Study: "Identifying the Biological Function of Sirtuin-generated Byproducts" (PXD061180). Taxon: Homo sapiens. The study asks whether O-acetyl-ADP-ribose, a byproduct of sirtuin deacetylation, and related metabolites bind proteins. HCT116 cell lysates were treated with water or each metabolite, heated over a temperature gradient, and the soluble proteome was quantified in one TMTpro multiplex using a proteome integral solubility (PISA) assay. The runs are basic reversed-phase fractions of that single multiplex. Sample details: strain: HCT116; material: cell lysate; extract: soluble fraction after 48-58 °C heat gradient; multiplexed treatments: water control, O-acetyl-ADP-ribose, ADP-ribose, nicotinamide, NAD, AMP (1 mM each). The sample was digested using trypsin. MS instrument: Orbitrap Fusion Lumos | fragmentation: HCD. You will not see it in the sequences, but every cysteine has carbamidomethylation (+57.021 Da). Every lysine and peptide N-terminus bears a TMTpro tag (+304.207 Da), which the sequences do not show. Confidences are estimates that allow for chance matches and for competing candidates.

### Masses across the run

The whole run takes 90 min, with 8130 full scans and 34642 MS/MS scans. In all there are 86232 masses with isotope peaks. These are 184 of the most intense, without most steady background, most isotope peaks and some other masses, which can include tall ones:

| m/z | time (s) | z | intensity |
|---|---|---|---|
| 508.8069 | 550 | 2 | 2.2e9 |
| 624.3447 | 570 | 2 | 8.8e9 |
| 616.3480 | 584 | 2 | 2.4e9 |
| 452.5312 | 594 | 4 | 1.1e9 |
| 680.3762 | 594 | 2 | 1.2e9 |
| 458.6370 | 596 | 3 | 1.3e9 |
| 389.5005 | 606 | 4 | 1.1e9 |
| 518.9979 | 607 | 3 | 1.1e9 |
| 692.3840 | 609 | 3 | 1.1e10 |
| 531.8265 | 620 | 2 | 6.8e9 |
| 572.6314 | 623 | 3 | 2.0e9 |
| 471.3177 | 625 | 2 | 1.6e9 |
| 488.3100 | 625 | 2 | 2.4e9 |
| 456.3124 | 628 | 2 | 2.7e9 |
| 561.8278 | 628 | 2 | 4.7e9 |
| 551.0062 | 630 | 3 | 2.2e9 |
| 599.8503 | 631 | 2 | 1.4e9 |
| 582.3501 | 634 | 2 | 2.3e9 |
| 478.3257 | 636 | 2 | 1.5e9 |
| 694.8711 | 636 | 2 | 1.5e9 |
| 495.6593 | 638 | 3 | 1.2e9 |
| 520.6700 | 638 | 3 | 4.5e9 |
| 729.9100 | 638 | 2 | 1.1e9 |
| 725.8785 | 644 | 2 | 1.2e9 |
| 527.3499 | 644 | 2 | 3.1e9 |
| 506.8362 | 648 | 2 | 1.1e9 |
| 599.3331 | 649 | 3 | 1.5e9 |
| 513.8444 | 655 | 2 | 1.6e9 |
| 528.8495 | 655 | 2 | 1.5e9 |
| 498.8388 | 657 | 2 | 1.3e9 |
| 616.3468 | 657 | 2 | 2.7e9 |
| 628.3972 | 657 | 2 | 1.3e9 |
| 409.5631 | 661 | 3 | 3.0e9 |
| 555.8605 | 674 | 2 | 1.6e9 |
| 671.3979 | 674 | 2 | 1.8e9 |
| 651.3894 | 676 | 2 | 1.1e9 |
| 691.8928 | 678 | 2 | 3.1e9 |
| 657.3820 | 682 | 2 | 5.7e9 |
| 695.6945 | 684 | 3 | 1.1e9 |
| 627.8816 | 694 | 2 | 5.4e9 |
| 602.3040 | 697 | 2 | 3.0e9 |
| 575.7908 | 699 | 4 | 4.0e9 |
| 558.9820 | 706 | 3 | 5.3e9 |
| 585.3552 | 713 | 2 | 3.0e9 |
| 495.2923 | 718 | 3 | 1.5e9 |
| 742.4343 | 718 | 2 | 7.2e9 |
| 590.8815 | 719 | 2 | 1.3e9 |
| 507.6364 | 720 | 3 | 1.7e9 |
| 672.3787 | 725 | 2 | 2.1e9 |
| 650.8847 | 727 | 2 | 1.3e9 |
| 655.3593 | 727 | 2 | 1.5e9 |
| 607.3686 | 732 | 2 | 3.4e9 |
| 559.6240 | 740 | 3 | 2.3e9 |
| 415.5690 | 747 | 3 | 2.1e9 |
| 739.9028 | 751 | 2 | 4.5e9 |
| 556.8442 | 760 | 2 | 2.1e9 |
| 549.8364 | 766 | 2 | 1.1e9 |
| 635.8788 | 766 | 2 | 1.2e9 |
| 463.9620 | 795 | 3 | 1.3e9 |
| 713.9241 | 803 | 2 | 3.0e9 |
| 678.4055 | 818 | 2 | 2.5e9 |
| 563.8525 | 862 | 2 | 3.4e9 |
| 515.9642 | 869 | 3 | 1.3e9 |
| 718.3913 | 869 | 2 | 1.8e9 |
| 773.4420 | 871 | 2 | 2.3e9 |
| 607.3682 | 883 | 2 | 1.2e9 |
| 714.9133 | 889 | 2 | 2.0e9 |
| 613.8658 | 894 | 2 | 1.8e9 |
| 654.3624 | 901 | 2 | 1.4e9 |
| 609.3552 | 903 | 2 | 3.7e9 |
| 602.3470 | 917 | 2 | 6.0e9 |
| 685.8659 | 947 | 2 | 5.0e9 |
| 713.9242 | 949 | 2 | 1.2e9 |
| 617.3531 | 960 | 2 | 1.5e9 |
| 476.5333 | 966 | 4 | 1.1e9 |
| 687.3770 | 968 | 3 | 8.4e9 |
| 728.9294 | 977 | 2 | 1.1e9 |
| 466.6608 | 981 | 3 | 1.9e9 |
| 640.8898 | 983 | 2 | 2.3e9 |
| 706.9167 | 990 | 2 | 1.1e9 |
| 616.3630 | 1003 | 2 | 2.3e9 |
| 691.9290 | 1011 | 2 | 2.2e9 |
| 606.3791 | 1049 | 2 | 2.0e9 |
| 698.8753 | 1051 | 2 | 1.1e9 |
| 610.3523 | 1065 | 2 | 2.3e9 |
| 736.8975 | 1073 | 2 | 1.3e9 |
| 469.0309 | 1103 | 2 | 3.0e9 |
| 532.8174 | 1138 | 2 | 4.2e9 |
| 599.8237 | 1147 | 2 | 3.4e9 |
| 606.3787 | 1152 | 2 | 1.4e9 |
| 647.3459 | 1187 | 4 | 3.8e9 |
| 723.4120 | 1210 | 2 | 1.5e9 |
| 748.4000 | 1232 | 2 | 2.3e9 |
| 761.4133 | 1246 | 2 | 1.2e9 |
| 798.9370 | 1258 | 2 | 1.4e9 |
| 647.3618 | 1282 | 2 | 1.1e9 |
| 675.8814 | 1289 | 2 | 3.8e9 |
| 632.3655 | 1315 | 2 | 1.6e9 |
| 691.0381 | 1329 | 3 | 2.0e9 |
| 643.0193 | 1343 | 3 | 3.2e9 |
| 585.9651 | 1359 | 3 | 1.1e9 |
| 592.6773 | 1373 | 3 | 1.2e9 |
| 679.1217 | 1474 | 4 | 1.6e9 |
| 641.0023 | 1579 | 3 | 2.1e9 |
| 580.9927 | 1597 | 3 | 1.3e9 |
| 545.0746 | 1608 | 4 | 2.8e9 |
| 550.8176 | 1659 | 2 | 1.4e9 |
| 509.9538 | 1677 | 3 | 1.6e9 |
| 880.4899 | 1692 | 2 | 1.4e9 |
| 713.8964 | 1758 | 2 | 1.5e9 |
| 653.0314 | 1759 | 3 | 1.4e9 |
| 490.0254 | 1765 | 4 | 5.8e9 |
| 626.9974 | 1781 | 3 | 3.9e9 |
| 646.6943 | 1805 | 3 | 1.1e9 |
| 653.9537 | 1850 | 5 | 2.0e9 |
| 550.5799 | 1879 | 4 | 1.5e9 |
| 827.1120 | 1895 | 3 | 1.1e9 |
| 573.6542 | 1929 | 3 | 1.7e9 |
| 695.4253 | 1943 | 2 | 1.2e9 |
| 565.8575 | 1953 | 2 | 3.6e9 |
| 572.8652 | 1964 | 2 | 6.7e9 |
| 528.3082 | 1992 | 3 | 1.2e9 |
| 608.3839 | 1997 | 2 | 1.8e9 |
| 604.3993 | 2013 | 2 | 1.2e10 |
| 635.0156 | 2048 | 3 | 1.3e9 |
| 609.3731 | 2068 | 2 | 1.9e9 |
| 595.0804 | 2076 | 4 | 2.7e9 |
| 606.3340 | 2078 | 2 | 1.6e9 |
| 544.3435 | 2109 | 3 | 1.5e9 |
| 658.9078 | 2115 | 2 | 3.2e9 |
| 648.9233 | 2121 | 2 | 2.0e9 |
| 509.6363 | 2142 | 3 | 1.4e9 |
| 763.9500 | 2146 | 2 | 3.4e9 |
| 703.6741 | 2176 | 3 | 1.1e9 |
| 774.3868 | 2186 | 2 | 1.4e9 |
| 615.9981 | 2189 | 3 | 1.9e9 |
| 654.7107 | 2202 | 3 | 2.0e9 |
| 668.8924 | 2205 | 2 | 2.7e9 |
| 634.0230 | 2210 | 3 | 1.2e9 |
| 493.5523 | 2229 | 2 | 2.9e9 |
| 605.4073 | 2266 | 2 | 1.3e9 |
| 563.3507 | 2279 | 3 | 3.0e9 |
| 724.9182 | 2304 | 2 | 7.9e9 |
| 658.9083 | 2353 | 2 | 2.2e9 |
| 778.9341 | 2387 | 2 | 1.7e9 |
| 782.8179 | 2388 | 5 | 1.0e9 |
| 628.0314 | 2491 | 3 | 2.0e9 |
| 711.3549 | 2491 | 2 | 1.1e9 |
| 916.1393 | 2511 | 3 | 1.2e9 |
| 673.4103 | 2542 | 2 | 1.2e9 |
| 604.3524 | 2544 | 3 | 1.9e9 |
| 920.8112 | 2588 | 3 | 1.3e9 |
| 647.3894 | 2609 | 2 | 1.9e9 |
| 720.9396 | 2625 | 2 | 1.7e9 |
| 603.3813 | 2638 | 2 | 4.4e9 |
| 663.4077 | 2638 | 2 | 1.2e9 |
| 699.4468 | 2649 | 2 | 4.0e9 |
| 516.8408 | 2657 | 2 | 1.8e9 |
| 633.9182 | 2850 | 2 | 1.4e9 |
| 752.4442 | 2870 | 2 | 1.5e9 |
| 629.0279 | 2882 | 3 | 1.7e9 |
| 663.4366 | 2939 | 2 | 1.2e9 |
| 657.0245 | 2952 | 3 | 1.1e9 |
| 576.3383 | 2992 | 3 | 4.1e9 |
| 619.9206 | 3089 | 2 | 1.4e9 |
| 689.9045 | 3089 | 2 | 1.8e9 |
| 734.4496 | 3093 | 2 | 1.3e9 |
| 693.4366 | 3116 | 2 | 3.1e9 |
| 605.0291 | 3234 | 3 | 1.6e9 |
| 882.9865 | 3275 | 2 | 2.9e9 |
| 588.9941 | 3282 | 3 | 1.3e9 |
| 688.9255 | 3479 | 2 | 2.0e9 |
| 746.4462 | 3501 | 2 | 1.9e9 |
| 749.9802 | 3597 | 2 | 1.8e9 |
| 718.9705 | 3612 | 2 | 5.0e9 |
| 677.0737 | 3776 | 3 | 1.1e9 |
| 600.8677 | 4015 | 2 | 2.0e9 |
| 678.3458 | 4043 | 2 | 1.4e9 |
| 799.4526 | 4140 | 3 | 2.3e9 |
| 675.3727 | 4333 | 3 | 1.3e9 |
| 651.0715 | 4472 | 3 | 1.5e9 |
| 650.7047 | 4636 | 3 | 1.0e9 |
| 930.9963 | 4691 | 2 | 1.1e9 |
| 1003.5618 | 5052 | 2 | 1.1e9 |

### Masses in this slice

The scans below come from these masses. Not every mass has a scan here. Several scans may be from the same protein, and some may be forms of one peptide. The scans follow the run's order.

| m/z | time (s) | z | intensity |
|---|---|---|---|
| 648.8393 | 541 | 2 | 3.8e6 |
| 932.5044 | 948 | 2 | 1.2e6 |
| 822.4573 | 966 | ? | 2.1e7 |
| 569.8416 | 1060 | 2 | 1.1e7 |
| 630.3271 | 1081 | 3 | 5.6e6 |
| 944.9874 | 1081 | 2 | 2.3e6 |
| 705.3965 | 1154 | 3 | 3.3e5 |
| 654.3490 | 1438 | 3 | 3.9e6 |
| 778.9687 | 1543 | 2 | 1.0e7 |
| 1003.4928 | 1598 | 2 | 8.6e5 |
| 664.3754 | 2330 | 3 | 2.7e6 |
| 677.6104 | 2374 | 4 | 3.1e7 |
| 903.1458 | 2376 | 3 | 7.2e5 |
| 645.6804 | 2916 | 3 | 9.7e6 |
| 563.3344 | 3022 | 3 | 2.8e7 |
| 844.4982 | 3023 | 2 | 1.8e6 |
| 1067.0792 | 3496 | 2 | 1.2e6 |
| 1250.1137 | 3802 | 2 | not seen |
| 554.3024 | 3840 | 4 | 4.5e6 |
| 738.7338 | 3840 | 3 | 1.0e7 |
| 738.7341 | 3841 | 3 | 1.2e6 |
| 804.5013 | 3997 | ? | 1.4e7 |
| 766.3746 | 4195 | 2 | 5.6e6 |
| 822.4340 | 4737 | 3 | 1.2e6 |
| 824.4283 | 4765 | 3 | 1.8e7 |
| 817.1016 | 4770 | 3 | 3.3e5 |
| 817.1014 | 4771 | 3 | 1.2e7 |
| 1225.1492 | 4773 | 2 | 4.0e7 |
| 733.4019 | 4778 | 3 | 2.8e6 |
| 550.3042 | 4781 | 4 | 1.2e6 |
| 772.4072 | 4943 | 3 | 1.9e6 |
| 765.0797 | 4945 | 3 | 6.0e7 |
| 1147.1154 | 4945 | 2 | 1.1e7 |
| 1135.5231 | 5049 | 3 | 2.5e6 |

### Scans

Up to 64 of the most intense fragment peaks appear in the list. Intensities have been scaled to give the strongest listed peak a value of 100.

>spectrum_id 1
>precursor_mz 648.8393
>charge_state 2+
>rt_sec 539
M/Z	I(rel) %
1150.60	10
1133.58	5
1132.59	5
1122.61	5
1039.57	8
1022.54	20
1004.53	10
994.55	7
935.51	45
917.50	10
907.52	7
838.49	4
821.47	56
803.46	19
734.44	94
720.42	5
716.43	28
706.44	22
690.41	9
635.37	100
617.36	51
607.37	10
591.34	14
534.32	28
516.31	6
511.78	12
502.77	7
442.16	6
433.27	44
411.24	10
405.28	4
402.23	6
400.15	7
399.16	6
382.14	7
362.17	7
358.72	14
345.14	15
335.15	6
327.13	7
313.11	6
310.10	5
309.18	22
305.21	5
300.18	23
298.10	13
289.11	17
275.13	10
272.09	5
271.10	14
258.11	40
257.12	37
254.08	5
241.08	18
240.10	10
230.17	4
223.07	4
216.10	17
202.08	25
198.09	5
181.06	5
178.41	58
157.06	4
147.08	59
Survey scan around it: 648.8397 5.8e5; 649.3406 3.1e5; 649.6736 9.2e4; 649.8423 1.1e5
Peak annotations: 147.08: y1, 198.09: internal SQ-H2O, 202.08: internal SN, 216.10: internal SQ, 257.12: y2-H2O, 258.11: y2-NH3, 271.10: internal SNS-H2O, 275.13: y2, 289.11: internal SNS, 305.21: whole tag, 345.14: y3-NH3, 362.17: y3, 405.28: a1, 433.27: b1, 516.31: b2-H2O, 534.32: b2, 607.37: a3, 617.36: b3-H2O, 635.37: b3, 706.44: a4, 716.43: b4-H2O, 734.44: b4, 803.46: b5-H2O, 821.47: b5, 907.52: a6, 917.50: b6-H2O, 935.51: b6, 994.55: a7, 1004.53: b7-H2O, 1022.54: b7, 1122.61: a8, 1132.59: b8-H2O, 1133.58: b8-NH3, 1150.60: b8
ID: QTTVSNSQQ
Match probability: 0.99
Source protein: 14-3-3 protein beta/alpha (YWHAB, P31946)

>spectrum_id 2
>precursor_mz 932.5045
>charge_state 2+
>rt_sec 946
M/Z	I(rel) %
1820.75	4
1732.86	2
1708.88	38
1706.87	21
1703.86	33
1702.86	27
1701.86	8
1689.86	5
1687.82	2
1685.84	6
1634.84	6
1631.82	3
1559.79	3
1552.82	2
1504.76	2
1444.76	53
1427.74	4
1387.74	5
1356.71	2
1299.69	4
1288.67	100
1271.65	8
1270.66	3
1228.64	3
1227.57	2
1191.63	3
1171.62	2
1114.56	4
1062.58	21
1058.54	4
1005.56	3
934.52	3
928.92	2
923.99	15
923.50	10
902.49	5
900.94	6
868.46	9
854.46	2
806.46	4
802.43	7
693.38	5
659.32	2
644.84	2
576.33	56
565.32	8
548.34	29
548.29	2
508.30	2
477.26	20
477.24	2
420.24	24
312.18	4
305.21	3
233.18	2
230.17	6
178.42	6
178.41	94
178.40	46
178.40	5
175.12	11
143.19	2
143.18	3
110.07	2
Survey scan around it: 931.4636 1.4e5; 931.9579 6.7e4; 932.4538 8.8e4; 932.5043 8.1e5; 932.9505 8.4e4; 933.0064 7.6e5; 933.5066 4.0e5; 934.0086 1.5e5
Peak annotations: 110.07: imm H, 175.12: y1, 305.21: whole tag, 312.18: y2, 420.24: b1, 477.26: b2, 508.30: y4, 548.29: y5-NH3, 548.34: a3, 565.32: y5, 576.33: b3, 644.84: y12(2+), 693.38: y6, 802.43: b5, 806.46: y7, 923.50: precursor-H2O(2+), 923.99: precursor-NH3(2+), 934.52: y8, 1005.56: y9, 1058.54: b8, 1062.58: y10, 1171.62: b9, 1191.63: y11, 1270.66: y12-H2O, 1271.65: y12-NH3, 1288.67: y12, 1299.69: b10, 1356.71: b11, 1387.74: y13, 1427.74: y14-NH3, 1444.76: y14, 1552.82: b13
ID: DGVPEGAQLQGPVHR
Match probability: 0.99
Source protein: Y-box-binding protein 3 (YBX3, P16989)

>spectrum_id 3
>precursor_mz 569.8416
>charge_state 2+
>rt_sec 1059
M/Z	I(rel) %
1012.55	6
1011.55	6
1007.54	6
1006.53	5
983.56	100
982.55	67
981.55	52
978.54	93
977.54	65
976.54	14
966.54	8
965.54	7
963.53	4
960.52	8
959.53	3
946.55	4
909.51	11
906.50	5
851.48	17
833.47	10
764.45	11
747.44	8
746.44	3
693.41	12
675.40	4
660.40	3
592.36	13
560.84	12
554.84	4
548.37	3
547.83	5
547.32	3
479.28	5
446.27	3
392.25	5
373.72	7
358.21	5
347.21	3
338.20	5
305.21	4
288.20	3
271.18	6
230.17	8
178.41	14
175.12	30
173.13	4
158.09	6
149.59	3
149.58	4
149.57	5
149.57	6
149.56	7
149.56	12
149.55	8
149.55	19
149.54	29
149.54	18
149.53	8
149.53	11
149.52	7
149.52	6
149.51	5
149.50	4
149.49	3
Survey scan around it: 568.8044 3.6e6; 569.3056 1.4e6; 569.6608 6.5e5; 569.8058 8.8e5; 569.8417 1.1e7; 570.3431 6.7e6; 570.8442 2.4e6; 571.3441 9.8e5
Peak annotations: 158.09: y1-NH3, 175.12: y1, 305.21: whole tag, 392.25: b1, 479.28: b2, 547.32: y5, 560.84: precursor-H2O(2+), 592.36: b3, 660.40: y6, 747.44: y7, 946.55: b7-H2O
ID: SSLLSATR
Match probability: 0.85
Alternative assignments: ISSTAVTR, 0.05
More than one peptide fits the precursor and some of the fragments.
Source protein: EF-hand calcium-binding domain-containing protein 7 (EFCAB7, A8K855)

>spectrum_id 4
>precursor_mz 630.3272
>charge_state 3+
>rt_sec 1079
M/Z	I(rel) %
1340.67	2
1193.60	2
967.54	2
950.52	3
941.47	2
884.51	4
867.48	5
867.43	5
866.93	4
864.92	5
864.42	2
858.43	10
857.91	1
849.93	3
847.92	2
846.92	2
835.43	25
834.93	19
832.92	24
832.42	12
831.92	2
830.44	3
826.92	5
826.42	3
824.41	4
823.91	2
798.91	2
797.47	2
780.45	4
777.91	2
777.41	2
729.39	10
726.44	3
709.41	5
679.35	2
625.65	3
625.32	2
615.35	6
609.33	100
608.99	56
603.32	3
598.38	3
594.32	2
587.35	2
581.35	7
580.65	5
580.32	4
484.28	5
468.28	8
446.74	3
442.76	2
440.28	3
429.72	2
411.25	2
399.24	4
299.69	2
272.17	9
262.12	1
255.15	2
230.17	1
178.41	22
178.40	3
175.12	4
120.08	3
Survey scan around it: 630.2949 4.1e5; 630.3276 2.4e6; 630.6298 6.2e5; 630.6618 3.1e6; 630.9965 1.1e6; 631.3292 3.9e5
Peak annotations: 120.08: imm F, 175.12: y1, 255.15: y2-NH3, 272.17: y2, 299.69: y5(2+), 399.24: y7(2+), 411.25: y3-NH3, 440.28: a1, 442.76: y8(2+), 468.28: b1, 581.35: y5-NH3, 587.35: a2, 598.38: y5, 608.99: precursor-CH4SO(3+), 609.33: precursor-CH4SO(3+)+i, 615.35: b2, 709.41: y6-NH3, 726.44: y6, 729.39: b3, 780.45: y7-NH3, 797.47: y7, 830.44: a4, 858.43: b4, 867.48: y8-NH3, 884.51: y8, 941.47: b5-CH4SO, 967.54: y9-CH4SO
ID: YFNEM[+15.9949]SAQGLRPR
Match probability: 0.99
Source protein: Coiled-coil domain-containing protein 6 (CCDC6, Q16204)

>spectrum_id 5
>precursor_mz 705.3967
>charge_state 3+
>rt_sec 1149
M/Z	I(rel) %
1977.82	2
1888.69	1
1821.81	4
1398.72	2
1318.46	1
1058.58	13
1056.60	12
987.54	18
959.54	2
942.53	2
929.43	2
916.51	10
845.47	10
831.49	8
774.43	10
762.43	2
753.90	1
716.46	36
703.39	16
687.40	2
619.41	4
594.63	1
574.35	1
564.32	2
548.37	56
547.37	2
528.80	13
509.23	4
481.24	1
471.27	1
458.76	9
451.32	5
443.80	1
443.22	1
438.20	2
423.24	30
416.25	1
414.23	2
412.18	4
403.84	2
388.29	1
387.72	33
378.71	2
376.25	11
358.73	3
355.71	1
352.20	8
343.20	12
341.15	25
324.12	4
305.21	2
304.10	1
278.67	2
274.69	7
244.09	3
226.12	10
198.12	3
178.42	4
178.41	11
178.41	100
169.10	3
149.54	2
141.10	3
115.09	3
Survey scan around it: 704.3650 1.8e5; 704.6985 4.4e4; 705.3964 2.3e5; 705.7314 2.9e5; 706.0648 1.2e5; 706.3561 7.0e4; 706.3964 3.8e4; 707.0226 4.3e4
Peak annotations: 141.10: internal AP-CO, 169.10: internal AP, 198.12: internal PQ-CO, 226.12: internal PQ, 244.09: internal QD, 274.69: y2(2+), 305.21: whole tag, 341.15: internal PQD, 358.73: y4(2+), 376.25: b1, 412.18: internal APQD, 416.25: y5(2+), 438.20: internal PQDP, 451.32: y1, 471.27: y6-H2O(2+), 509.23: internal PQDPA, 528.80: y7(2+), 548.37: y2, 564.32: y8(2+), 574.35: b3, 619.41: y3, 703.39: b4, 716.46: y4, 774.43: b5, 831.49: y5, 845.47: b6, 916.51: b7, 942.53: y6-NH3, 959.54: y6, 987.54: b8, 1056.60: y7, 1058.58: b9, 1398.72: b12
ID: APTEAAAAAPQDPAPK
Match probability: 0.99
Source protein: Y-box-binding protein 3 (YBX3, P16989)

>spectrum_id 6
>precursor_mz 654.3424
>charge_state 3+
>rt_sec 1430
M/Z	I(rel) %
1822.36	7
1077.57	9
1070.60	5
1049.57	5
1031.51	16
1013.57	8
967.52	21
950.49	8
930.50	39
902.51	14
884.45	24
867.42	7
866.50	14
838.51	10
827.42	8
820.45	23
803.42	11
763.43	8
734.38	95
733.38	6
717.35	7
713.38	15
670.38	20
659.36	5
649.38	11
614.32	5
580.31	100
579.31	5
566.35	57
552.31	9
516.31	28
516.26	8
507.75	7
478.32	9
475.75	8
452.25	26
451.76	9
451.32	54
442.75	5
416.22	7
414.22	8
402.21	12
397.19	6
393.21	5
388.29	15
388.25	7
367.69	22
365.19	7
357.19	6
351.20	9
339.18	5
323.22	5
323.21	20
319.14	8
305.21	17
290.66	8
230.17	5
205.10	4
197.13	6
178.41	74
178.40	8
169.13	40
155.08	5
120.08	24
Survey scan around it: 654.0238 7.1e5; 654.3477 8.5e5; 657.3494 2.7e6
Peak annotations: 120.08: imm F, 155.08: internal PG, 169.13: internal PV-CO, 197.13: internal PV, 205.10: internal FG, 305.21: whole tag, 319.14: internal FGN, 351.20: internal PGPV, 357.19: y3(2+), 414.22: y4(2+), 451.32: y1, 452.25: b1, 507.75: y6-NH3(2+), 516.26: y6(2+), 516.31: b2-CH4SO, 552.31: a2, 566.35: y2, 580.31: b2, 614.32: y8(2+), 649.38: y3-CH4SO, 670.38: b4-CH4SO, 713.38: y3, 717.35: b4-NH3, 734.38: b4, 763.43: y4-CH4SO, 820.45: y5-CH4SO, 827.42: y4, 866.50: b6-CH4SO, 867.42: y5-NH3, 884.45: y5, 902.51: a6, 930.50: b6, 967.52: y6-CH4SO, 1013.57: b7-CH4SO, 1031.51: y6, 1049.57: a7, 1070.60: b8-CH4SO, 1077.57: b7
ID: M[+15.9949]QPGPVFGNM[+15.9949]DK
Match probability: 0.99
Source protein: VIP36-like protein (LMAN2L, Q9H0V9)

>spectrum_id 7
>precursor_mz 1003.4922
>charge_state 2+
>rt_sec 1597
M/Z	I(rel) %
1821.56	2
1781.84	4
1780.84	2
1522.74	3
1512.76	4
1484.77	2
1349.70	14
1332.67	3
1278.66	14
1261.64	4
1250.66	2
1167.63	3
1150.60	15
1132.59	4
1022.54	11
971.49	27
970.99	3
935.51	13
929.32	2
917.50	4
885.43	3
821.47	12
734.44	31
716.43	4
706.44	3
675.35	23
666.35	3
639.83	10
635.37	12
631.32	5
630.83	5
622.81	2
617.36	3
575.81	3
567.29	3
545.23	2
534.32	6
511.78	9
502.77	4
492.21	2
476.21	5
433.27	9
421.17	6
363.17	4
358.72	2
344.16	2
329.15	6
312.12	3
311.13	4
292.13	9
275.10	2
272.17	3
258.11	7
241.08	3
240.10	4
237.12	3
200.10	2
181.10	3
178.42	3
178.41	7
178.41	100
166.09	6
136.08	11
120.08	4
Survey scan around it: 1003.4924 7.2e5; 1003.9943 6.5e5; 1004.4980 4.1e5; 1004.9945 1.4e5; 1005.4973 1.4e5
Relative to scan 1, the neutral mass is about 709.31 Da heavier. Recurring here: that scan's b1, b2, b3, b4, b5, b6, b7 and b8.
Peak annotations: 120.08: imm F, 136.08: imm Y, 166.09: y1, 237.12: y2, 311.13: internal QEA-H2O, 329.15: internal QEA, 344.16: internal SQQ, 363.17: internal QAY, 421.17: internal YQE, 433.27: b1, 476.21: y4-H2O, 492.21: internal AYQE, 534.32: b2, 617.36: b3-H2O, 635.37: b3, 706.44: a4, 716.43: b4-H2O, 734.44: b4, 821.47: b5, 917.50: b6-H2O, 935.51: b6, 1022.54: b7, 1132.59: b8-H2O, 1150.60: b8, 1250.66: a9, 1261.64: b9-NH3, 1278.66: b9, 1332.67: b10-NH3, 1349.70: b10, 1484.77: a11, 1512.76: b11
ID: QTTVSNSQQAYQEAF
Match probability: 0.99
Source protein: 14-3-3 protein beta/alpha (YWHAB, P31946)

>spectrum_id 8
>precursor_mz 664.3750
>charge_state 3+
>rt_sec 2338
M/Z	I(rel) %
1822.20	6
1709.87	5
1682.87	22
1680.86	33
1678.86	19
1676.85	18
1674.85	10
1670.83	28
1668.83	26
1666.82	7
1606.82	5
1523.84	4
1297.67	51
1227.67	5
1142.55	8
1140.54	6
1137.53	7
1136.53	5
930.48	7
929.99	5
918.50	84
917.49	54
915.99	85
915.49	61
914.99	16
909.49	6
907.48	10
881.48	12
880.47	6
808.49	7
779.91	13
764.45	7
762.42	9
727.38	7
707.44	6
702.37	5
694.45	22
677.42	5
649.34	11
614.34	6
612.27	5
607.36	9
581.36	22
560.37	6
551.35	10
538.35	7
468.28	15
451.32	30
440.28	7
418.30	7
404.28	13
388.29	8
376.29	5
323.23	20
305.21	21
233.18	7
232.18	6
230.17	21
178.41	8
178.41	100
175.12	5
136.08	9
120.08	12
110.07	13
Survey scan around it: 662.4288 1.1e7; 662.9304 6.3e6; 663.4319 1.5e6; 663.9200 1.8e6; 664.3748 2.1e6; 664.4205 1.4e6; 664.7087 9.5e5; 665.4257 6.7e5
Peak annotations: -
ID: no peptide assigned

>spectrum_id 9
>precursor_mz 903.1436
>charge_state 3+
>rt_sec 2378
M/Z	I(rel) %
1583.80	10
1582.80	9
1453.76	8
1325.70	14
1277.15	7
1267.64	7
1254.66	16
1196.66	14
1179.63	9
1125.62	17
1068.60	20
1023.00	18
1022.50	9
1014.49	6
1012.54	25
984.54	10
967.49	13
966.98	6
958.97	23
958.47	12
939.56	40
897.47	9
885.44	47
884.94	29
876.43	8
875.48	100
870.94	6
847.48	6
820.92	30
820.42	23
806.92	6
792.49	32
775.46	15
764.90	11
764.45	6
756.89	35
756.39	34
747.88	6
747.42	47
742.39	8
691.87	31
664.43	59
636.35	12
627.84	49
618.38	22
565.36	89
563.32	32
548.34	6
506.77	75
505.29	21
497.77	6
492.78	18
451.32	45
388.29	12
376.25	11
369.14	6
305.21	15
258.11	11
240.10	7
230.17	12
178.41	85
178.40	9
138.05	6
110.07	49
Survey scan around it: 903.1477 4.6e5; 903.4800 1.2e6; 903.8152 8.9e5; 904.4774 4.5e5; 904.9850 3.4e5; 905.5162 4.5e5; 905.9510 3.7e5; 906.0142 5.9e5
Peak annotations: 110.07: imm H, 240.10: internal EQ-H2O, 258.11: internal EQ, 305.21: whole tag, 376.25: b1, 451.32: y1, 497.77: b6-H2O(2+), 505.29: b2, 506.77: b6(2+), 548.34: y2-NH3, 563.32: b7(2+), 565.36: y2, 618.38: b3, 627.84: b8(2+), 664.43: y3, 691.87: b9(2+), 747.42: b4, 747.88: b10-NH3(2+), 756.39: b10(2+), 756.89: b10(2+)+i, 775.46: y4-NH3, 792.49: y4, 820.42: b11(2+), 820.92: b11(2+)+i, 847.48: a5, 875.48: b5, 876.43: b12-NH3(2+), 884.94: b12(2+), 885.44: b12(2+)+i, 897.47: precursor-NH3(3+), 939.56: y5, 958.47: b13(2+), 958.97: b13(2+)+i, 984.54: a6, 1012.54: b6, 1022.50: b14(2+), 1023.00: b14(2+)+i, 1068.60: y6, 1125.62: b7, 1179.63: y7-NH3, 1196.66: y7, 1254.66: b8, 1325.70: y8, 1453.76: y9, 1582.80: y10, 1583.80: y10+i
ID: AELEQHLEQEQEFQVNK
Match probability: 0.99
Source protein: Coiled-coil domain-containing protein 6 (CCDC6, Q16204)

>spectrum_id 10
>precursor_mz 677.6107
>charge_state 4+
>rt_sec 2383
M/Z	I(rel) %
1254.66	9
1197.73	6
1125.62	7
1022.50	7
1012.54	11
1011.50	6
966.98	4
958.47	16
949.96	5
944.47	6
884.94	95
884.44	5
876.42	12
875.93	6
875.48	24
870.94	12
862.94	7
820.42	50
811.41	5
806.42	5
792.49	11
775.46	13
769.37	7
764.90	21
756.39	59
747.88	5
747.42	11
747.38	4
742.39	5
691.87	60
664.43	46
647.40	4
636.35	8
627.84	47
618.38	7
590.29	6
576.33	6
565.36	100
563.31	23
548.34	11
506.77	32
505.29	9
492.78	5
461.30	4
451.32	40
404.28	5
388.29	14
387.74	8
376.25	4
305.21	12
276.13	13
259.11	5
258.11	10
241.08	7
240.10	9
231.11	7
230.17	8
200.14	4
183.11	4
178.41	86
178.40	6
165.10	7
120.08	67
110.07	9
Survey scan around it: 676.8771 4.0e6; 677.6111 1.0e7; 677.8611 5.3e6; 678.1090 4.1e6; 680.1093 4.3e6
The same neutral mass as scan 9, in a different charge state and at about the same time. Shared peaks include that scan's b11(2+), b12(2+), b13(2+), b14(2+), y1, y2, y3 and y4.
Peak annotations: 110.07: imm H, 120.08: imm F, 240.10: internal EQ-H2O, 258.11: internal EQ, 276.13: internal FQ, 305.21: whole tag, 376.25: b1, 451.32: y1, 505.29: b2, 506.77: b6(2+), 548.34: y2-NH3, 563.31: b7(2+), 565.36: y2, 618.38: b3, 627.84: b8(2+), 647.40: y3-NH3, 664.43: y3, 691.87: b9(2+), 747.38: b10-H2O(2+), 747.42: b4, 747.88: b10-NH3(2+), 756.39: b10(2+), 775.46: y4-NH3, 792.49: y4, 811.41: b11-H2O(2+), 820.42: b11(2+), 875.48: b5, 875.93: b12-H2O(2+), 876.42: b12-NH3(2+), 884.94: b12(2+), 949.96: b13-NH3(2+), 958.47: b13(2+), 1012.54: b6, 1022.50: b14(2+), 1125.62: b7, 1254.66: b8
ID: AELEQHLEQEQEFQVNK
Match probability: 0.99
Source protein: Coiled-coil domain-containing protein 6 (CCDC6, Q16204)

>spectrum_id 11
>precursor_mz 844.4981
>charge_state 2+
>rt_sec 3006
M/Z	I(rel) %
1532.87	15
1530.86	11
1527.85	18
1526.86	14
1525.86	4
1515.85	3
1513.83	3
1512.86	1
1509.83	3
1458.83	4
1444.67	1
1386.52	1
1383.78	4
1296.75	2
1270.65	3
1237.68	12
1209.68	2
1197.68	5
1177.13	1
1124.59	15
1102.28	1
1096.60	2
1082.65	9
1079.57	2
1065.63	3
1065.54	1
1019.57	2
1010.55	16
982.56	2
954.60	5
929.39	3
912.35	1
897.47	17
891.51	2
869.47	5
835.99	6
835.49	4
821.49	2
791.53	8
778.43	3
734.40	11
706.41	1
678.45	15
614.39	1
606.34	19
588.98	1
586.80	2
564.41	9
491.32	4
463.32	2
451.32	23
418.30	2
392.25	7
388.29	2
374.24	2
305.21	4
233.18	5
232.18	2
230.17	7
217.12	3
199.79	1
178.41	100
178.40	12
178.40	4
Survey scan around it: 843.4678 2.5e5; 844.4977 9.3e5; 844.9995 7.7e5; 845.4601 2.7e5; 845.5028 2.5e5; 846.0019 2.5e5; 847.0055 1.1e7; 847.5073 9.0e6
Peak annotations: 305.21: whole tag, 392.25: b1, 451.32: y1, 463.32: a2, 491.32: b2, 564.41: y2, 606.34: b3, 678.45: y3, 706.41: a4, 734.40: b4, 791.53: y4, 835.49: precursor-H2O(2+), 835.99: precursor-NH3(2+), 869.47: a5, 897.47: b5, 954.60: y5, 982.56: a6, 1010.55: b6, 1065.63: y6-NH3, 1082.65: y6, 1096.60: a7, 1124.59: b7, 1197.68: y7, 1209.68: a8, 1237.68: b8, 1296.75: y8
ID: SVDQYLNIK
Match probability: 0.99
Source protein: U6 snRNA-associated Sm-like protein LSm2 (LSM2, Q9Y333)

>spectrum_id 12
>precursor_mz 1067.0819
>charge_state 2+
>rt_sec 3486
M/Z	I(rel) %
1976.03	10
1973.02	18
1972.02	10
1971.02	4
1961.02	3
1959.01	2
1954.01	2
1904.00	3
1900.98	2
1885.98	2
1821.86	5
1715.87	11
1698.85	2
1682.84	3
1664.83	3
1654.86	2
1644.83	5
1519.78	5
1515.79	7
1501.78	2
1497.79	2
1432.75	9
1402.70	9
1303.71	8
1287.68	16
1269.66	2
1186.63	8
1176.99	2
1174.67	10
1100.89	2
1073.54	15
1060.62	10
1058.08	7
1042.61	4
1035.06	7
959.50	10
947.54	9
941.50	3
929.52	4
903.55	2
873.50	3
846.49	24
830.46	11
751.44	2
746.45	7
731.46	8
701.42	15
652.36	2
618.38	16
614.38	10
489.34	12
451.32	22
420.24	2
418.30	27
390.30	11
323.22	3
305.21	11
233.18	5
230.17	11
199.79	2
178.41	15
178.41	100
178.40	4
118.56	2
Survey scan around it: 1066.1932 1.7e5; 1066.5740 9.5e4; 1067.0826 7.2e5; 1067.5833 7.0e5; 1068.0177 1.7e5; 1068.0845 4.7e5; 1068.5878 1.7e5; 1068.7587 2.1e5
Peak annotations: 305.21: whole tag, 390.30: a1, 418.30: b1, 451.32: y1, 489.34: b2, 614.38: y2, 618.38: b3, 701.42: y3, 731.46: b4, 830.46: y4, 846.49: b5, 941.50: y5-H2O, 947.54: b6, 959.50: y5, 1042.61: b7-H2O, 1058.08: precursor-H2O(2+), 1060.62: b7, 1073.54: y6, 1174.67: b8, 1186.63: y7, 1269.66: y8-H2O, 1287.68: y8, 1303.71: b9, 1402.70: y9, 1432.75: b10, 1497.79: y10-H2O, 1501.78: b11-H2O, 1515.79: y10, 1519.78: b11, 1644.83: y11, 1654.86: a12, 1664.83: b12-H2O, 1682.84: b12, 1698.85: y12-NH3, 1715.87: y12
ID: IAELDTLNEESYK
Match probability: 0.99
Source protein: 14-3-3 protein beta/alpha (YWHAB, P31946)

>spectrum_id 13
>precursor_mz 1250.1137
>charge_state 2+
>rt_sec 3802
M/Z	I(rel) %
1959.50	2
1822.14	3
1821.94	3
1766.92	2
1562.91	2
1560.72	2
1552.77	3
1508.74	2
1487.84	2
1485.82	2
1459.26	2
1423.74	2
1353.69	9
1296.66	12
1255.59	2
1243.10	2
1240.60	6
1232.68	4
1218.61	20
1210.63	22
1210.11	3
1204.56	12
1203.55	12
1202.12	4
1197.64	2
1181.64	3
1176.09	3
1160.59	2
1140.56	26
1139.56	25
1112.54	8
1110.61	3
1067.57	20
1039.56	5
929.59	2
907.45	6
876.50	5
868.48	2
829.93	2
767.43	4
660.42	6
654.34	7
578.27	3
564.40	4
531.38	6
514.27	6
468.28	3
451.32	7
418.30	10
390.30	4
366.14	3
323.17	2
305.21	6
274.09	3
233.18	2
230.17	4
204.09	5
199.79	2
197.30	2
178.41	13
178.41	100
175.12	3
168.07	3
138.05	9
Peak annotations: 175.12: y1, 305.21: whole tag, 390.30: a1, 418.30: b1, 514.27: y4-CH4SO, 531.38: b2, 578.27: y4, 660.42: b3, 876.50: b5, 1039.56: b6, 1110.61: b7, 1139.56: y9-CH4SO, 1140.56: y9-CH4SO+i, 1181.64: b8, 1203.55: y9, 1204.56: y9+i, 1296.66: b9
ID: LLESEYAADPWVQDQM[+15.9949]QR
Match probability: 0.99
Source protein: NudC domain-containing protein 2 (NUDCD2, Q8WVJ2)

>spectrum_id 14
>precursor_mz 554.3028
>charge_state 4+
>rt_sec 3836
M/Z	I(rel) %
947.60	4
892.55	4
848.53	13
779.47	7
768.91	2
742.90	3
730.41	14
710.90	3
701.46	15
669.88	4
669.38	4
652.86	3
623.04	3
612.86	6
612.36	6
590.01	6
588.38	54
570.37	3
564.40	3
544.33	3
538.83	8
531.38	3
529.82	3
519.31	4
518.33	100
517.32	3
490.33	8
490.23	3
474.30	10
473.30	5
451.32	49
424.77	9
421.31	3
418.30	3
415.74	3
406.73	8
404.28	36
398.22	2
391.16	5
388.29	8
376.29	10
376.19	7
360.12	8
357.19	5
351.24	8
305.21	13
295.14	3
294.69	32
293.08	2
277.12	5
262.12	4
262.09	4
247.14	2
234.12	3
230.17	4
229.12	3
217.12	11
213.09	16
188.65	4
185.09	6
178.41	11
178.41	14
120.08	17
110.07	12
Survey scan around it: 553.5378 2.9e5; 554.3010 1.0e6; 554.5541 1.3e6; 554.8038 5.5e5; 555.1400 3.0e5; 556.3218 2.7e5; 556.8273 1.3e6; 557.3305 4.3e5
Peak annotations: 110.07: imm H, 120.08: imm F, 185.09: internal PD-CO, 213.09: internal PD, 229.12: internal EV, 234.12: internal NF-CO, 247.14: internal VF, 262.09: internal M[+15.9949]N, 262.12: internal NF, 277.12: internal FE, 294.69: y2(2+), 305.21: whole tag, 351.24: y3(2+), 360.12: internal PDM[+15.9949], 376.19: internal FEV, 376.29: a1, 391.16: internal NFE, 398.22: internal FIH, 404.28: b1, 424.77: y4(2+), 451.32: y1, 474.30: y5(2+), 490.23: internal NFEV, 490.33: a2, 518.33: b2, 529.82: y6-H2O(2+), 538.83: y6(2+), 570.37: y2-H2O, 588.38: y2, 612.36: y7(2+), 612.86: y7(2+)+i, 669.38: y8(2+), 669.88: y8(2+)+i, 701.46: y3, 710.90: y9-CH4SO(2+), 730.41: b4, 742.90: y9(2+), 848.53: y4, 947.60: y5
ID: VNPDM[+15.9949]NFEVFIHK
Match probability: 0.99
Source protein: Ras-related GTP-binding protein C (RRAGC, Q9HB90)

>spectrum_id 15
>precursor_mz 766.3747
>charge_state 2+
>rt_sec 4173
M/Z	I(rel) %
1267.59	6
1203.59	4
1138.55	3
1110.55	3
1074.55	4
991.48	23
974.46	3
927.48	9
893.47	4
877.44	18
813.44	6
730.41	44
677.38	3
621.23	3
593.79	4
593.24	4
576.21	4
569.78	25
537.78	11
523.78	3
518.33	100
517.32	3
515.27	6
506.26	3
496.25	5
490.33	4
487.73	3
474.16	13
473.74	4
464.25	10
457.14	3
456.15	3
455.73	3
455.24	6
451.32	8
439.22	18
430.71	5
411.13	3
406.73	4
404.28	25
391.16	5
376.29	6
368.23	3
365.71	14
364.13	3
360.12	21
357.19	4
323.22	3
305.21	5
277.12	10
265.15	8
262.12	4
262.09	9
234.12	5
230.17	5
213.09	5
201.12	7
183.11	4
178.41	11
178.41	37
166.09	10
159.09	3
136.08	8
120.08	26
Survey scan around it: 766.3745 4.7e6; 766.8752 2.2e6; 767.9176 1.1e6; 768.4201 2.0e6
Against scan 14, this peptide measures about 682.45 Da lighter. Recurring here: that scan's b1, b2 and b4. Shifted by that mass: that scan's y4 to 166.09 (y1 here), y5 to 265.15 (y2 here).
Peak annotations: 120.08: imm F, 166.09: y1, 213.09: internal PD, 234.12: internal NF-CO, 262.09: internal M[+15.9949]N, 262.12: internal NF, 265.15: y2, 277.12: internal FE, 305.21: whole tag, 360.12: internal PDM[+15.9949], 376.29: a1, 391.16: internal NFE, 404.28: b1, 474.16: internal NPDM[+15.9949], 490.33: a2, 518.33: b2, 621.23: internal PDM[+15.9949]NF, 730.41: b4, 813.44: b5-CH4SO, 877.44: b5, 927.48: b6-CH4SO, 974.46: b6-NH3, 991.48: b6, 1074.55: b7-CH4SO, 1110.55: a7, 1138.55: b7, 1203.59: b8-CH4SO, 1267.59: b8
ID: VNPDM[+15.9949]NFEVF
Match probability: 0.99
Source protein: Ras-related GTP-binding protein C (RRAGC, Q9HB90)

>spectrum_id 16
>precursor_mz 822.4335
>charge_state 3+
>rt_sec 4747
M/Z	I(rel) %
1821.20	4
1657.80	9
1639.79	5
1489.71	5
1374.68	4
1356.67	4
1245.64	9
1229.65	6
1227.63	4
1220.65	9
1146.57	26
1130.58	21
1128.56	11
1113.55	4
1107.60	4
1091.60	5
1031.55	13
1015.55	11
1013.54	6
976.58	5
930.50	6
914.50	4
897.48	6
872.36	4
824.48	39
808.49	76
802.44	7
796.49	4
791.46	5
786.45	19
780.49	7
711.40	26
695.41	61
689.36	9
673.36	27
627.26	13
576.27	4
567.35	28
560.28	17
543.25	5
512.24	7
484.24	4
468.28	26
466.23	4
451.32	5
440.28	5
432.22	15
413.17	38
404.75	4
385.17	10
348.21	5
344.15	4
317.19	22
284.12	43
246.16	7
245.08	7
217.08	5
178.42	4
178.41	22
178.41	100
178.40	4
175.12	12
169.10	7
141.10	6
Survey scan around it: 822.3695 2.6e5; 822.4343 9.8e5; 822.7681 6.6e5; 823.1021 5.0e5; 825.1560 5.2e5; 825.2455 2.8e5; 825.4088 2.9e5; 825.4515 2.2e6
Peak annotations: -
ID: not identified

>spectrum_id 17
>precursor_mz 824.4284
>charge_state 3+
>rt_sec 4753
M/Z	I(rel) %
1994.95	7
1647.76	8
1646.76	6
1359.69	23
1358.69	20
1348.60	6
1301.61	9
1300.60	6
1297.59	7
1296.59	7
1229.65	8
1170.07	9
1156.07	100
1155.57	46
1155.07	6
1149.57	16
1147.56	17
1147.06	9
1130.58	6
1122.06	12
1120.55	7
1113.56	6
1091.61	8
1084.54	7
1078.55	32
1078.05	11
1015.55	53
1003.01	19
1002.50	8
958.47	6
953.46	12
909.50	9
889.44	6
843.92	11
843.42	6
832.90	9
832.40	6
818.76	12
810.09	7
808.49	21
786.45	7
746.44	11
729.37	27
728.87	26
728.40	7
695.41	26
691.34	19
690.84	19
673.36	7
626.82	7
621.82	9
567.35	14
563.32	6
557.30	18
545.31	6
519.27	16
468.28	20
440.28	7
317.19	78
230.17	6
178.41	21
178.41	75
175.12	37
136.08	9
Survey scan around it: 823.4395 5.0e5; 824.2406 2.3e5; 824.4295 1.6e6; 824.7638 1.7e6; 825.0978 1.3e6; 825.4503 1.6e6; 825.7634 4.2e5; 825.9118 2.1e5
Peak annotations: 136.08: imm Y, 175.12: y1, 317.19: y3, 440.28: a1, 468.28: b1, 567.35: b2, 673.36: y6, 690.84: y12(2+), 691.34: y12(2+)+i, 695.41: b3, 786.45: y7, 808.49: b4, 818.76: precursor-NH3(3+), 832.40: y15(2+), 832.90: y15(2+)+i, 1002.50: y18(2+), 1015.55: y9, 1091.61: b7, 1113.56: y10-NH3, 1130.58: y10, 1229.65: y11, 1646.76: y15-NH3, 1647.76: y15-NH3+i
ID: YVQLPADEVDTQLLQDAAR + a sodium ion in place of a proton (+21.982 Da) (site open)
Match probability: 0.90
Source protein: U6 snRNA-associated Sm-like protein LSm2 (LSM2, Q9Y333)

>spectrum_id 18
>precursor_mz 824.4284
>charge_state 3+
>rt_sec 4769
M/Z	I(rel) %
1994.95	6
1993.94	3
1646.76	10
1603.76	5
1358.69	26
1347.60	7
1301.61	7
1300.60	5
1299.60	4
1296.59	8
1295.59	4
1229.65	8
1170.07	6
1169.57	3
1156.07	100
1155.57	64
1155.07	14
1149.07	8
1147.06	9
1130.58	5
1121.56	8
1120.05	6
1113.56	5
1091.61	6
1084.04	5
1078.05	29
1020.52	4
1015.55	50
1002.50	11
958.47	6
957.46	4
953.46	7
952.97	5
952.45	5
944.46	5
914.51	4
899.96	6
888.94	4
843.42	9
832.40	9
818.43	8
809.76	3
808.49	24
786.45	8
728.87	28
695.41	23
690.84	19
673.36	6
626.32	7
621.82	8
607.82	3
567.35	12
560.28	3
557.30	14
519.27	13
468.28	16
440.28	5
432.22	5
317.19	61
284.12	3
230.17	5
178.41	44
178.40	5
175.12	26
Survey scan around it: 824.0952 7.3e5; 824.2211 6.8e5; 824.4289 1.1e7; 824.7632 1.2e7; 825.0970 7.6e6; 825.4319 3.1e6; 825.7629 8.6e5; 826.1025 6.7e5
Same precursor as scan 17 and at about the same time. A modification may sit on another residue here, which would move the fragments between the two sites. Recurring here: scan 17's y3, y6, y7, y9, y10, y11, y15(2+) and y18(2+).
Peak annotations: 175.12: y1, 317.19: y3, 432.22: y4, 440.28: a1, 468.28: b1, 560.28: y5, 567.35: b2, 673.36: y6, 695.41: b3, 786.45: y7, 808.49: b4, 818.43: precursor-H2O(3+), 832.40: y15(2+), 888.94: y16(2+), 914.51: y8, 944.46: y17-NH3(2+), 952.97: y17(2+), 1002.50: y18(2+), 1015.55: y9, 1113.56: y10-NH3, 1130.58: y10, 1229.65: y11, 1358.69: y12, 1646.76: y15-NH3
ID: YVQLPADEVDTQLLQDAAR plus a sodium ion in place of a proton (+21.982 Da), site not determined
Match probability: 0.90
Source protein: U6 snRNA-associated Sm-like protein LSm2 (LSM2, Q9Y333)

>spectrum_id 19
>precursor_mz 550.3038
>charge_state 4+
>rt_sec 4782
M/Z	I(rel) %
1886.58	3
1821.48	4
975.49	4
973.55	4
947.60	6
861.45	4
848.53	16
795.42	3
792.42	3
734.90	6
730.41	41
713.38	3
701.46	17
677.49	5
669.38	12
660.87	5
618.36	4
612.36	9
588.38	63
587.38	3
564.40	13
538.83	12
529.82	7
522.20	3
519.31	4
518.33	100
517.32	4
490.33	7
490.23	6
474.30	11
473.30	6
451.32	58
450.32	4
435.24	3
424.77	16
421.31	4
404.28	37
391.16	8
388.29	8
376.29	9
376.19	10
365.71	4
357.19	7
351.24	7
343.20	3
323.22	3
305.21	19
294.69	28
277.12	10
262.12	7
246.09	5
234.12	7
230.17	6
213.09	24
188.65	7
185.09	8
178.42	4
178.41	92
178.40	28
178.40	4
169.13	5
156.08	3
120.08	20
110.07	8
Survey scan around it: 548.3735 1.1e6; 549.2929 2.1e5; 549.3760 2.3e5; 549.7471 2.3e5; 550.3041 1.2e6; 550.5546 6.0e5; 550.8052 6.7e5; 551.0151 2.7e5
Relative to scan 14, this peptide measures about 16.00 Da lighter. The peaks in common include that scan's y3(2+), y4, y4(2+), y5, y5(2+), y6(2+), y7(2+) and y8(2+). Moved by the same mass, divided by the ion's charge: that scan's y9(2+) to 734.90.
Peak annotations: 110.07: imm H, 120.08: imm F, 185.09: internal PD-CO, 213.09: internal PD, 234.12: internal NF-CO, 246.09: internal MN, 262.12: internal NF, 277.12: internal FE, 294.69: y2(2+), 305.21: whole tag, 351.24: y3(2+), 376.19: internal FEV, 376.29: a1, 391.16: internal NFE, 404.28: b1, 424.77: y4(2+), 451.32: y1, 474.30: y5(2+), 490.23: internal NFEV, 490.33: a2, 518.33: b2, 522.20: internal MNFE, 529.82: y6-H2O(2+), 538.83: y6(2+), 587.38: a3, 588.38: y2, 612.36: y7(2+), 660.87: y8-NH3(2+), 669.38: y8(2+), 701.46: y3, 713.38: b4-NH3, 730.41: b4, 734.90: y9(2+), 792.42: y10(2+), 848.53: y4, 861.45: b5, 947.60: y5, 975.49: b6
ID: VNPDMNFEVFIHK
Match probability: 0.99
Source protein: Ras-related GTP-binding protein C (RRAGC, Q9HB90)

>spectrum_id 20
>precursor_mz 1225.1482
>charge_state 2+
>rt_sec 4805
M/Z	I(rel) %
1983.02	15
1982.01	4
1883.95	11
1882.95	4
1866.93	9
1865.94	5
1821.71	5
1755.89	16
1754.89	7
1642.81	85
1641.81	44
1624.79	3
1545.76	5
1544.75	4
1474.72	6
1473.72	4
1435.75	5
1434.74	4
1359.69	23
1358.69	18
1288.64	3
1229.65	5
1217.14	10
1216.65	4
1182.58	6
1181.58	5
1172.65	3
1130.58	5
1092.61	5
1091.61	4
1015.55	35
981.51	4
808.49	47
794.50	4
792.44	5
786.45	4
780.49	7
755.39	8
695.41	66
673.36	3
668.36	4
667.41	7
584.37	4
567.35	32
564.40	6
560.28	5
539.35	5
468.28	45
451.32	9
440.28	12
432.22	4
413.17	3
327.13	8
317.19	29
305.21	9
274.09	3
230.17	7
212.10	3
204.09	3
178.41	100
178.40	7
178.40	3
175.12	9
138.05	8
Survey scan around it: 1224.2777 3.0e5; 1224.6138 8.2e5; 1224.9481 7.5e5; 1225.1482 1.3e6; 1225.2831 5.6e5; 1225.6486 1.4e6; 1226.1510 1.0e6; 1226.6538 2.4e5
Relative to scan 17, this peptide measures about 21.98 Da lighter. The peaks in common include that scan's b7, y1, y3, y6, y7, y9, y10 and y11.
Peak annotations: 175.12: y1, 305.21: whole tag, 317.19: y3, 413.17: internal PADE, 432.22: y4, 440.28: a1, 468.28: b1, 539.35: a2, 560.28: y5, 567.35: b2, 667.41: a3, 673.36: y6, 695.41: b3, 780.49: a4, 786.45: y7, 808.49: b4, 1015.55: y9, 1091.61: b7, 1092.61: b7+i, 1130.58: y10, 1229.65: y11, 1358.69: y12, 1359.69: y12+i, 1434.74: b10, 1435.75: b10+i, 1473.72: y13, 1474.72: y13+i, 1544.75: y14, 1545.76: y14+i, 1624.79: y15-NH3, 1641.81: y15, 1642.81: y15+i, 1754.89: y16, 1865.94: y17-NH3, 1866.93: y17-NH3+i, 1882.95: y17, 1982.01: y18
ID: YVQLPADEVDTQLLQDAAR
Match probability: 0.99
Source protein: U6 snRNA-associated Sm-like protein LSm2 (LSM2, Q9Y333)

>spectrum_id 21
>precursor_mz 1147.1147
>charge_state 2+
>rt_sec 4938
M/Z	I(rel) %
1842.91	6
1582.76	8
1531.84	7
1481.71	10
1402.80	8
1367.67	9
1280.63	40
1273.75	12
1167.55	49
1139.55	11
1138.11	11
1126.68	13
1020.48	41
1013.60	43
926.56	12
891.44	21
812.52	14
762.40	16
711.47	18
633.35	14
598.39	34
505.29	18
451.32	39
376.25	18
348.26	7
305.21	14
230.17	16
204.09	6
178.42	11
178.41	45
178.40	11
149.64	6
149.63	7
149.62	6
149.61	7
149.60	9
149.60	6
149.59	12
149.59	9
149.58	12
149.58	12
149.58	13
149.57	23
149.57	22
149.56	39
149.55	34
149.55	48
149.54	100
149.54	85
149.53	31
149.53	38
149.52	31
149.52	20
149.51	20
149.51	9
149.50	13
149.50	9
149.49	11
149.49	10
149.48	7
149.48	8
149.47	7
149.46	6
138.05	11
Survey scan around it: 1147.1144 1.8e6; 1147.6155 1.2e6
Peak annotations: 305.21: whole tag, 348.26: a1, 376.25: b1, 451.32: y1, 505.29: b2, 598.39: y2, 633.35: b3, 711.47: y3, 762.40: b4, 812.52: y4, 891.44: b5, 926.56: y5, 1013.60: y6, 1020.48: b6, 1126.68: y7, 1138.11: precursor-H2O(2+), 1139.55: a7, 1167.55: b7, 1273.75: y8, 1280.63: b8, 1367.67: b9, 1402.80: y9, 1481.71: b10, 1531.84: y10, 1582.76: b11, 1842.91: b13
ID: AEQEEEFISNTLFK
Match probability: 0.99
Source protein: Coiled-coil domain-containing protein 6 (CCDC6, Q16204)

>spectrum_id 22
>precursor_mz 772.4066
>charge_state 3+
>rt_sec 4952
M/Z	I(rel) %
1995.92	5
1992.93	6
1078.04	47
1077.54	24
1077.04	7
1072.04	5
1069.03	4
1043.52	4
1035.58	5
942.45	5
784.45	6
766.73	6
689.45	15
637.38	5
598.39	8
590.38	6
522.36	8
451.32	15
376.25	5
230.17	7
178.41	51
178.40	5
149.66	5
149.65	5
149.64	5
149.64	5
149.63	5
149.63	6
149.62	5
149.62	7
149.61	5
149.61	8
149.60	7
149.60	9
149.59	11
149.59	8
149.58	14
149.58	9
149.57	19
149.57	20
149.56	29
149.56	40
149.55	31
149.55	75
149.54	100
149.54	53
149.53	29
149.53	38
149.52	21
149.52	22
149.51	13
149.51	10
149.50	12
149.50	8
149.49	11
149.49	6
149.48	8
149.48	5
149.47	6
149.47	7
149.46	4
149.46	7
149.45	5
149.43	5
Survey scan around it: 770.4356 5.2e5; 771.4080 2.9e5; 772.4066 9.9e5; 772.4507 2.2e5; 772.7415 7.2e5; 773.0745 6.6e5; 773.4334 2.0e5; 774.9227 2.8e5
Peak annotations: -
ID: unknown

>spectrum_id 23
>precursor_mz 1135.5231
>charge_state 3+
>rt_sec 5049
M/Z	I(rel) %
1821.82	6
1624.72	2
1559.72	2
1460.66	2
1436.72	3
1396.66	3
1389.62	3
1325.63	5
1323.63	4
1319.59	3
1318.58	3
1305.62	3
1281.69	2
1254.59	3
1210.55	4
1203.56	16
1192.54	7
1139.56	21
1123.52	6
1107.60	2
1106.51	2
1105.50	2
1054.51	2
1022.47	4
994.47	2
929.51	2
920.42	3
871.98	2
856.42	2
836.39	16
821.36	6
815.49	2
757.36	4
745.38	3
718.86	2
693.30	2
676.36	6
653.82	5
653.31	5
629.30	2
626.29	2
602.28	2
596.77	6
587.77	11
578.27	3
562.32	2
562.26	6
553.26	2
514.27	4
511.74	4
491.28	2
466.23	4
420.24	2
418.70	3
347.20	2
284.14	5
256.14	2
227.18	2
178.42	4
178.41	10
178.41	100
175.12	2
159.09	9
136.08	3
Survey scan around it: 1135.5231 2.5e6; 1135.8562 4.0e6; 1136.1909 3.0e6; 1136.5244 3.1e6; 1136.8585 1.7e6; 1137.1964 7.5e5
Against scan 13, the neutral mass is about 905.33 Da heavier. The peaks in common include that scan's y1, y4 and y9. Shifted by that mass: that scan's b1 to 1323.63 (b9 here), b2 to 1436.72 (b10 here).
Peak annotations: 136.08: imm Y, 159.09: imm W, 175.12: y1, 420.24: b1, 491.28: b2, 514.27: y4-CH4SO, 562.32: b3, 578.27: y4, 602.28: y9(2+), 626.29: internal PWVQD, 629.30: y5-CH4SO, 676.36: b4, 693.30: y5, 757.36: y6-CH4SO, 821.36: y6, 836.39: b5, 856.42: y7-CH4SO, 920.42: y7, 1022.47: b6, 1105.50: b7-H2O, 1106.51: y8, 1123.52: b7, 1139.56: y9-CH4SO, 1192.54: b8-H2O, 1203.56: y9, 1210.55: b8, 1254.59: y10-CH4SO, 1305.62: b9-H2O, 1318.58: y10, 1319.59: y10+i, 1323.63: b9, 1325.63: y11-CH4SO, 1389.62: y11, 1396.66: y12-CH4SO, 1436.72: b10, 1460.66: y12, 1559.72: y13-CH4SO
ID: DAANCWTSLLESEYAADPWVQDQM[+15.9949]QR
Match probability: 0.99
Source protein: NudC domain-containing protein 2 (NUDCD2, Q8WVJ2)

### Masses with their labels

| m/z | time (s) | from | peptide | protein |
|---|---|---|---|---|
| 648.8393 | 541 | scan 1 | QTTVSNSQQ | YWHAB |
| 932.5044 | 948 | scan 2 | DGVPEGAQLQGPVHR | YBX3 |
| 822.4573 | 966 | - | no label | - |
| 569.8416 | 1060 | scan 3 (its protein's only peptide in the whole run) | SSLLSATR | EFCAB7 (rests on one peptide) |
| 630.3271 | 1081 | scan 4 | YFNEM[+15.9949]SAQGLRPR | CCDC6 |
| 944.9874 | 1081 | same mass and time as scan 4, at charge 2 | YFNEM[+15.9949]SAQGLRPR | CCDC6 |
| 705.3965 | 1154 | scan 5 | APTEAAAAAPQDPAPK | YBX3 |
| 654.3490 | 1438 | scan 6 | M[+15.9949]QPGPVFGNM[+15.9949]DK | LMAN2L |
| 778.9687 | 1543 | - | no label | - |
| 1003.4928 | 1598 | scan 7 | QTTVSNSQQAYQEAF | YWHAB |
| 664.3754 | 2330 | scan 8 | no label | - |
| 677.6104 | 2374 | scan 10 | AELEQHLEQEQEFQVNK | CCDC6 |
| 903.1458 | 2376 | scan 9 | AELEQHLEQEQEFQVNK | CCDC6 |
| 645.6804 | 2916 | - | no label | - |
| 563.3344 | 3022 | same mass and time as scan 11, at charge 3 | SVDQYLNIK | LSM2 |
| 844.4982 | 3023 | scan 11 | SVDQYLNIK | LSM2 |
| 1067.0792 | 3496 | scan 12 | IAELDTLNEESYK | YWHAB |
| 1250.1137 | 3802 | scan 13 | LLESEYAADPWVQDQM[+15.9949]QR | NUDCD2 |
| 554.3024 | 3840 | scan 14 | VNPDM[+15.9949]NFEVFIHK | RRAGC |
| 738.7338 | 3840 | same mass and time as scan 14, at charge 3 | VNPDM[+15.9949]NFEVFIHK | RRAGC |
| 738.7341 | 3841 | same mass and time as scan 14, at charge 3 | VNPDM[+15.9949]NFEVFIHK | RRAGC |
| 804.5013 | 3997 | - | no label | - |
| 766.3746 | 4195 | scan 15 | VNPDM[+15.9949]NFEVF | RRAGC |
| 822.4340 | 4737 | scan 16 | no label | - |
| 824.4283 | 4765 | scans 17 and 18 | YVQLPADEVDTQLLQDAAR and a sodium ion in place of a proton (+21.982 Da), position not fixed by the fragments | LSM2 |
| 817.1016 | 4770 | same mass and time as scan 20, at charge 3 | YVQLPADEVDTQLLQDAAR | LSM2 |
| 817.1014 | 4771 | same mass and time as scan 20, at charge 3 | YVQLPADEVDTQLLQDAAR | LSM2 |
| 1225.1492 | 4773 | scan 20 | YVQLPADEVDTQLLQDAAR | LSM2 |
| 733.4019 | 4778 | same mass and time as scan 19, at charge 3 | VNPDMNFEVFIHK | RRAGC |
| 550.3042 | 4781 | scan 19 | VNPDMNFEVFIHK | RRAGC |
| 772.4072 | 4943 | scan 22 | no label | - |
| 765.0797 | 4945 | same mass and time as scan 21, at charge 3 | AEQEEEFISNTLFK | CCDC6 |
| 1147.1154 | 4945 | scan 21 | AEQEEEFISNTLFK | CCDC6 |
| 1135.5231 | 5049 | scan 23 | DAANCWTSLLESEYAADPWVQDQM[+15.9949]QR | NUDCD2 |

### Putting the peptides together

- Scans 1, 7 and 12: 3 peptides of 14-3-3 protein beta/alpha (YWHAB, P31946). These scans cover residues 141-155 and 202-214 of its 246 residues.
- Scans 2 and 5: 2 peptides of Y-box-binding protein 3 (YBX3, P16989). These scans cover residues 18-33 and 269-283 of its 372 residues.
- Scans 4, 9, 10 and 21: 3 peptides of Coiled-coil domain-containing protein 6 (CCDC6, Q16204). These scans cover residues 105-118, 157-173 and 336-348 of its 474 residues.
- Scans 11, 17, 18 and 20: 2 peptides of U6 snRNA-associated Sm-like protein LSm2 (LSM2, Q9Y333). These scans cover residues 31-39 and 69-87 of its 95 residues.
- Scans 13 and 23: 2 peptides of NudC domain-containing protein 2 (NUDCD2, Q8WVJ2). These scans cover residues 95-120 of its 157 residues.
- Scans 14, 15 and 19: 2 peptides of Ras-related GTP-binding protein C (RRAGC, Q9HB90). These scans cover residues 167-179 of its 399 residues.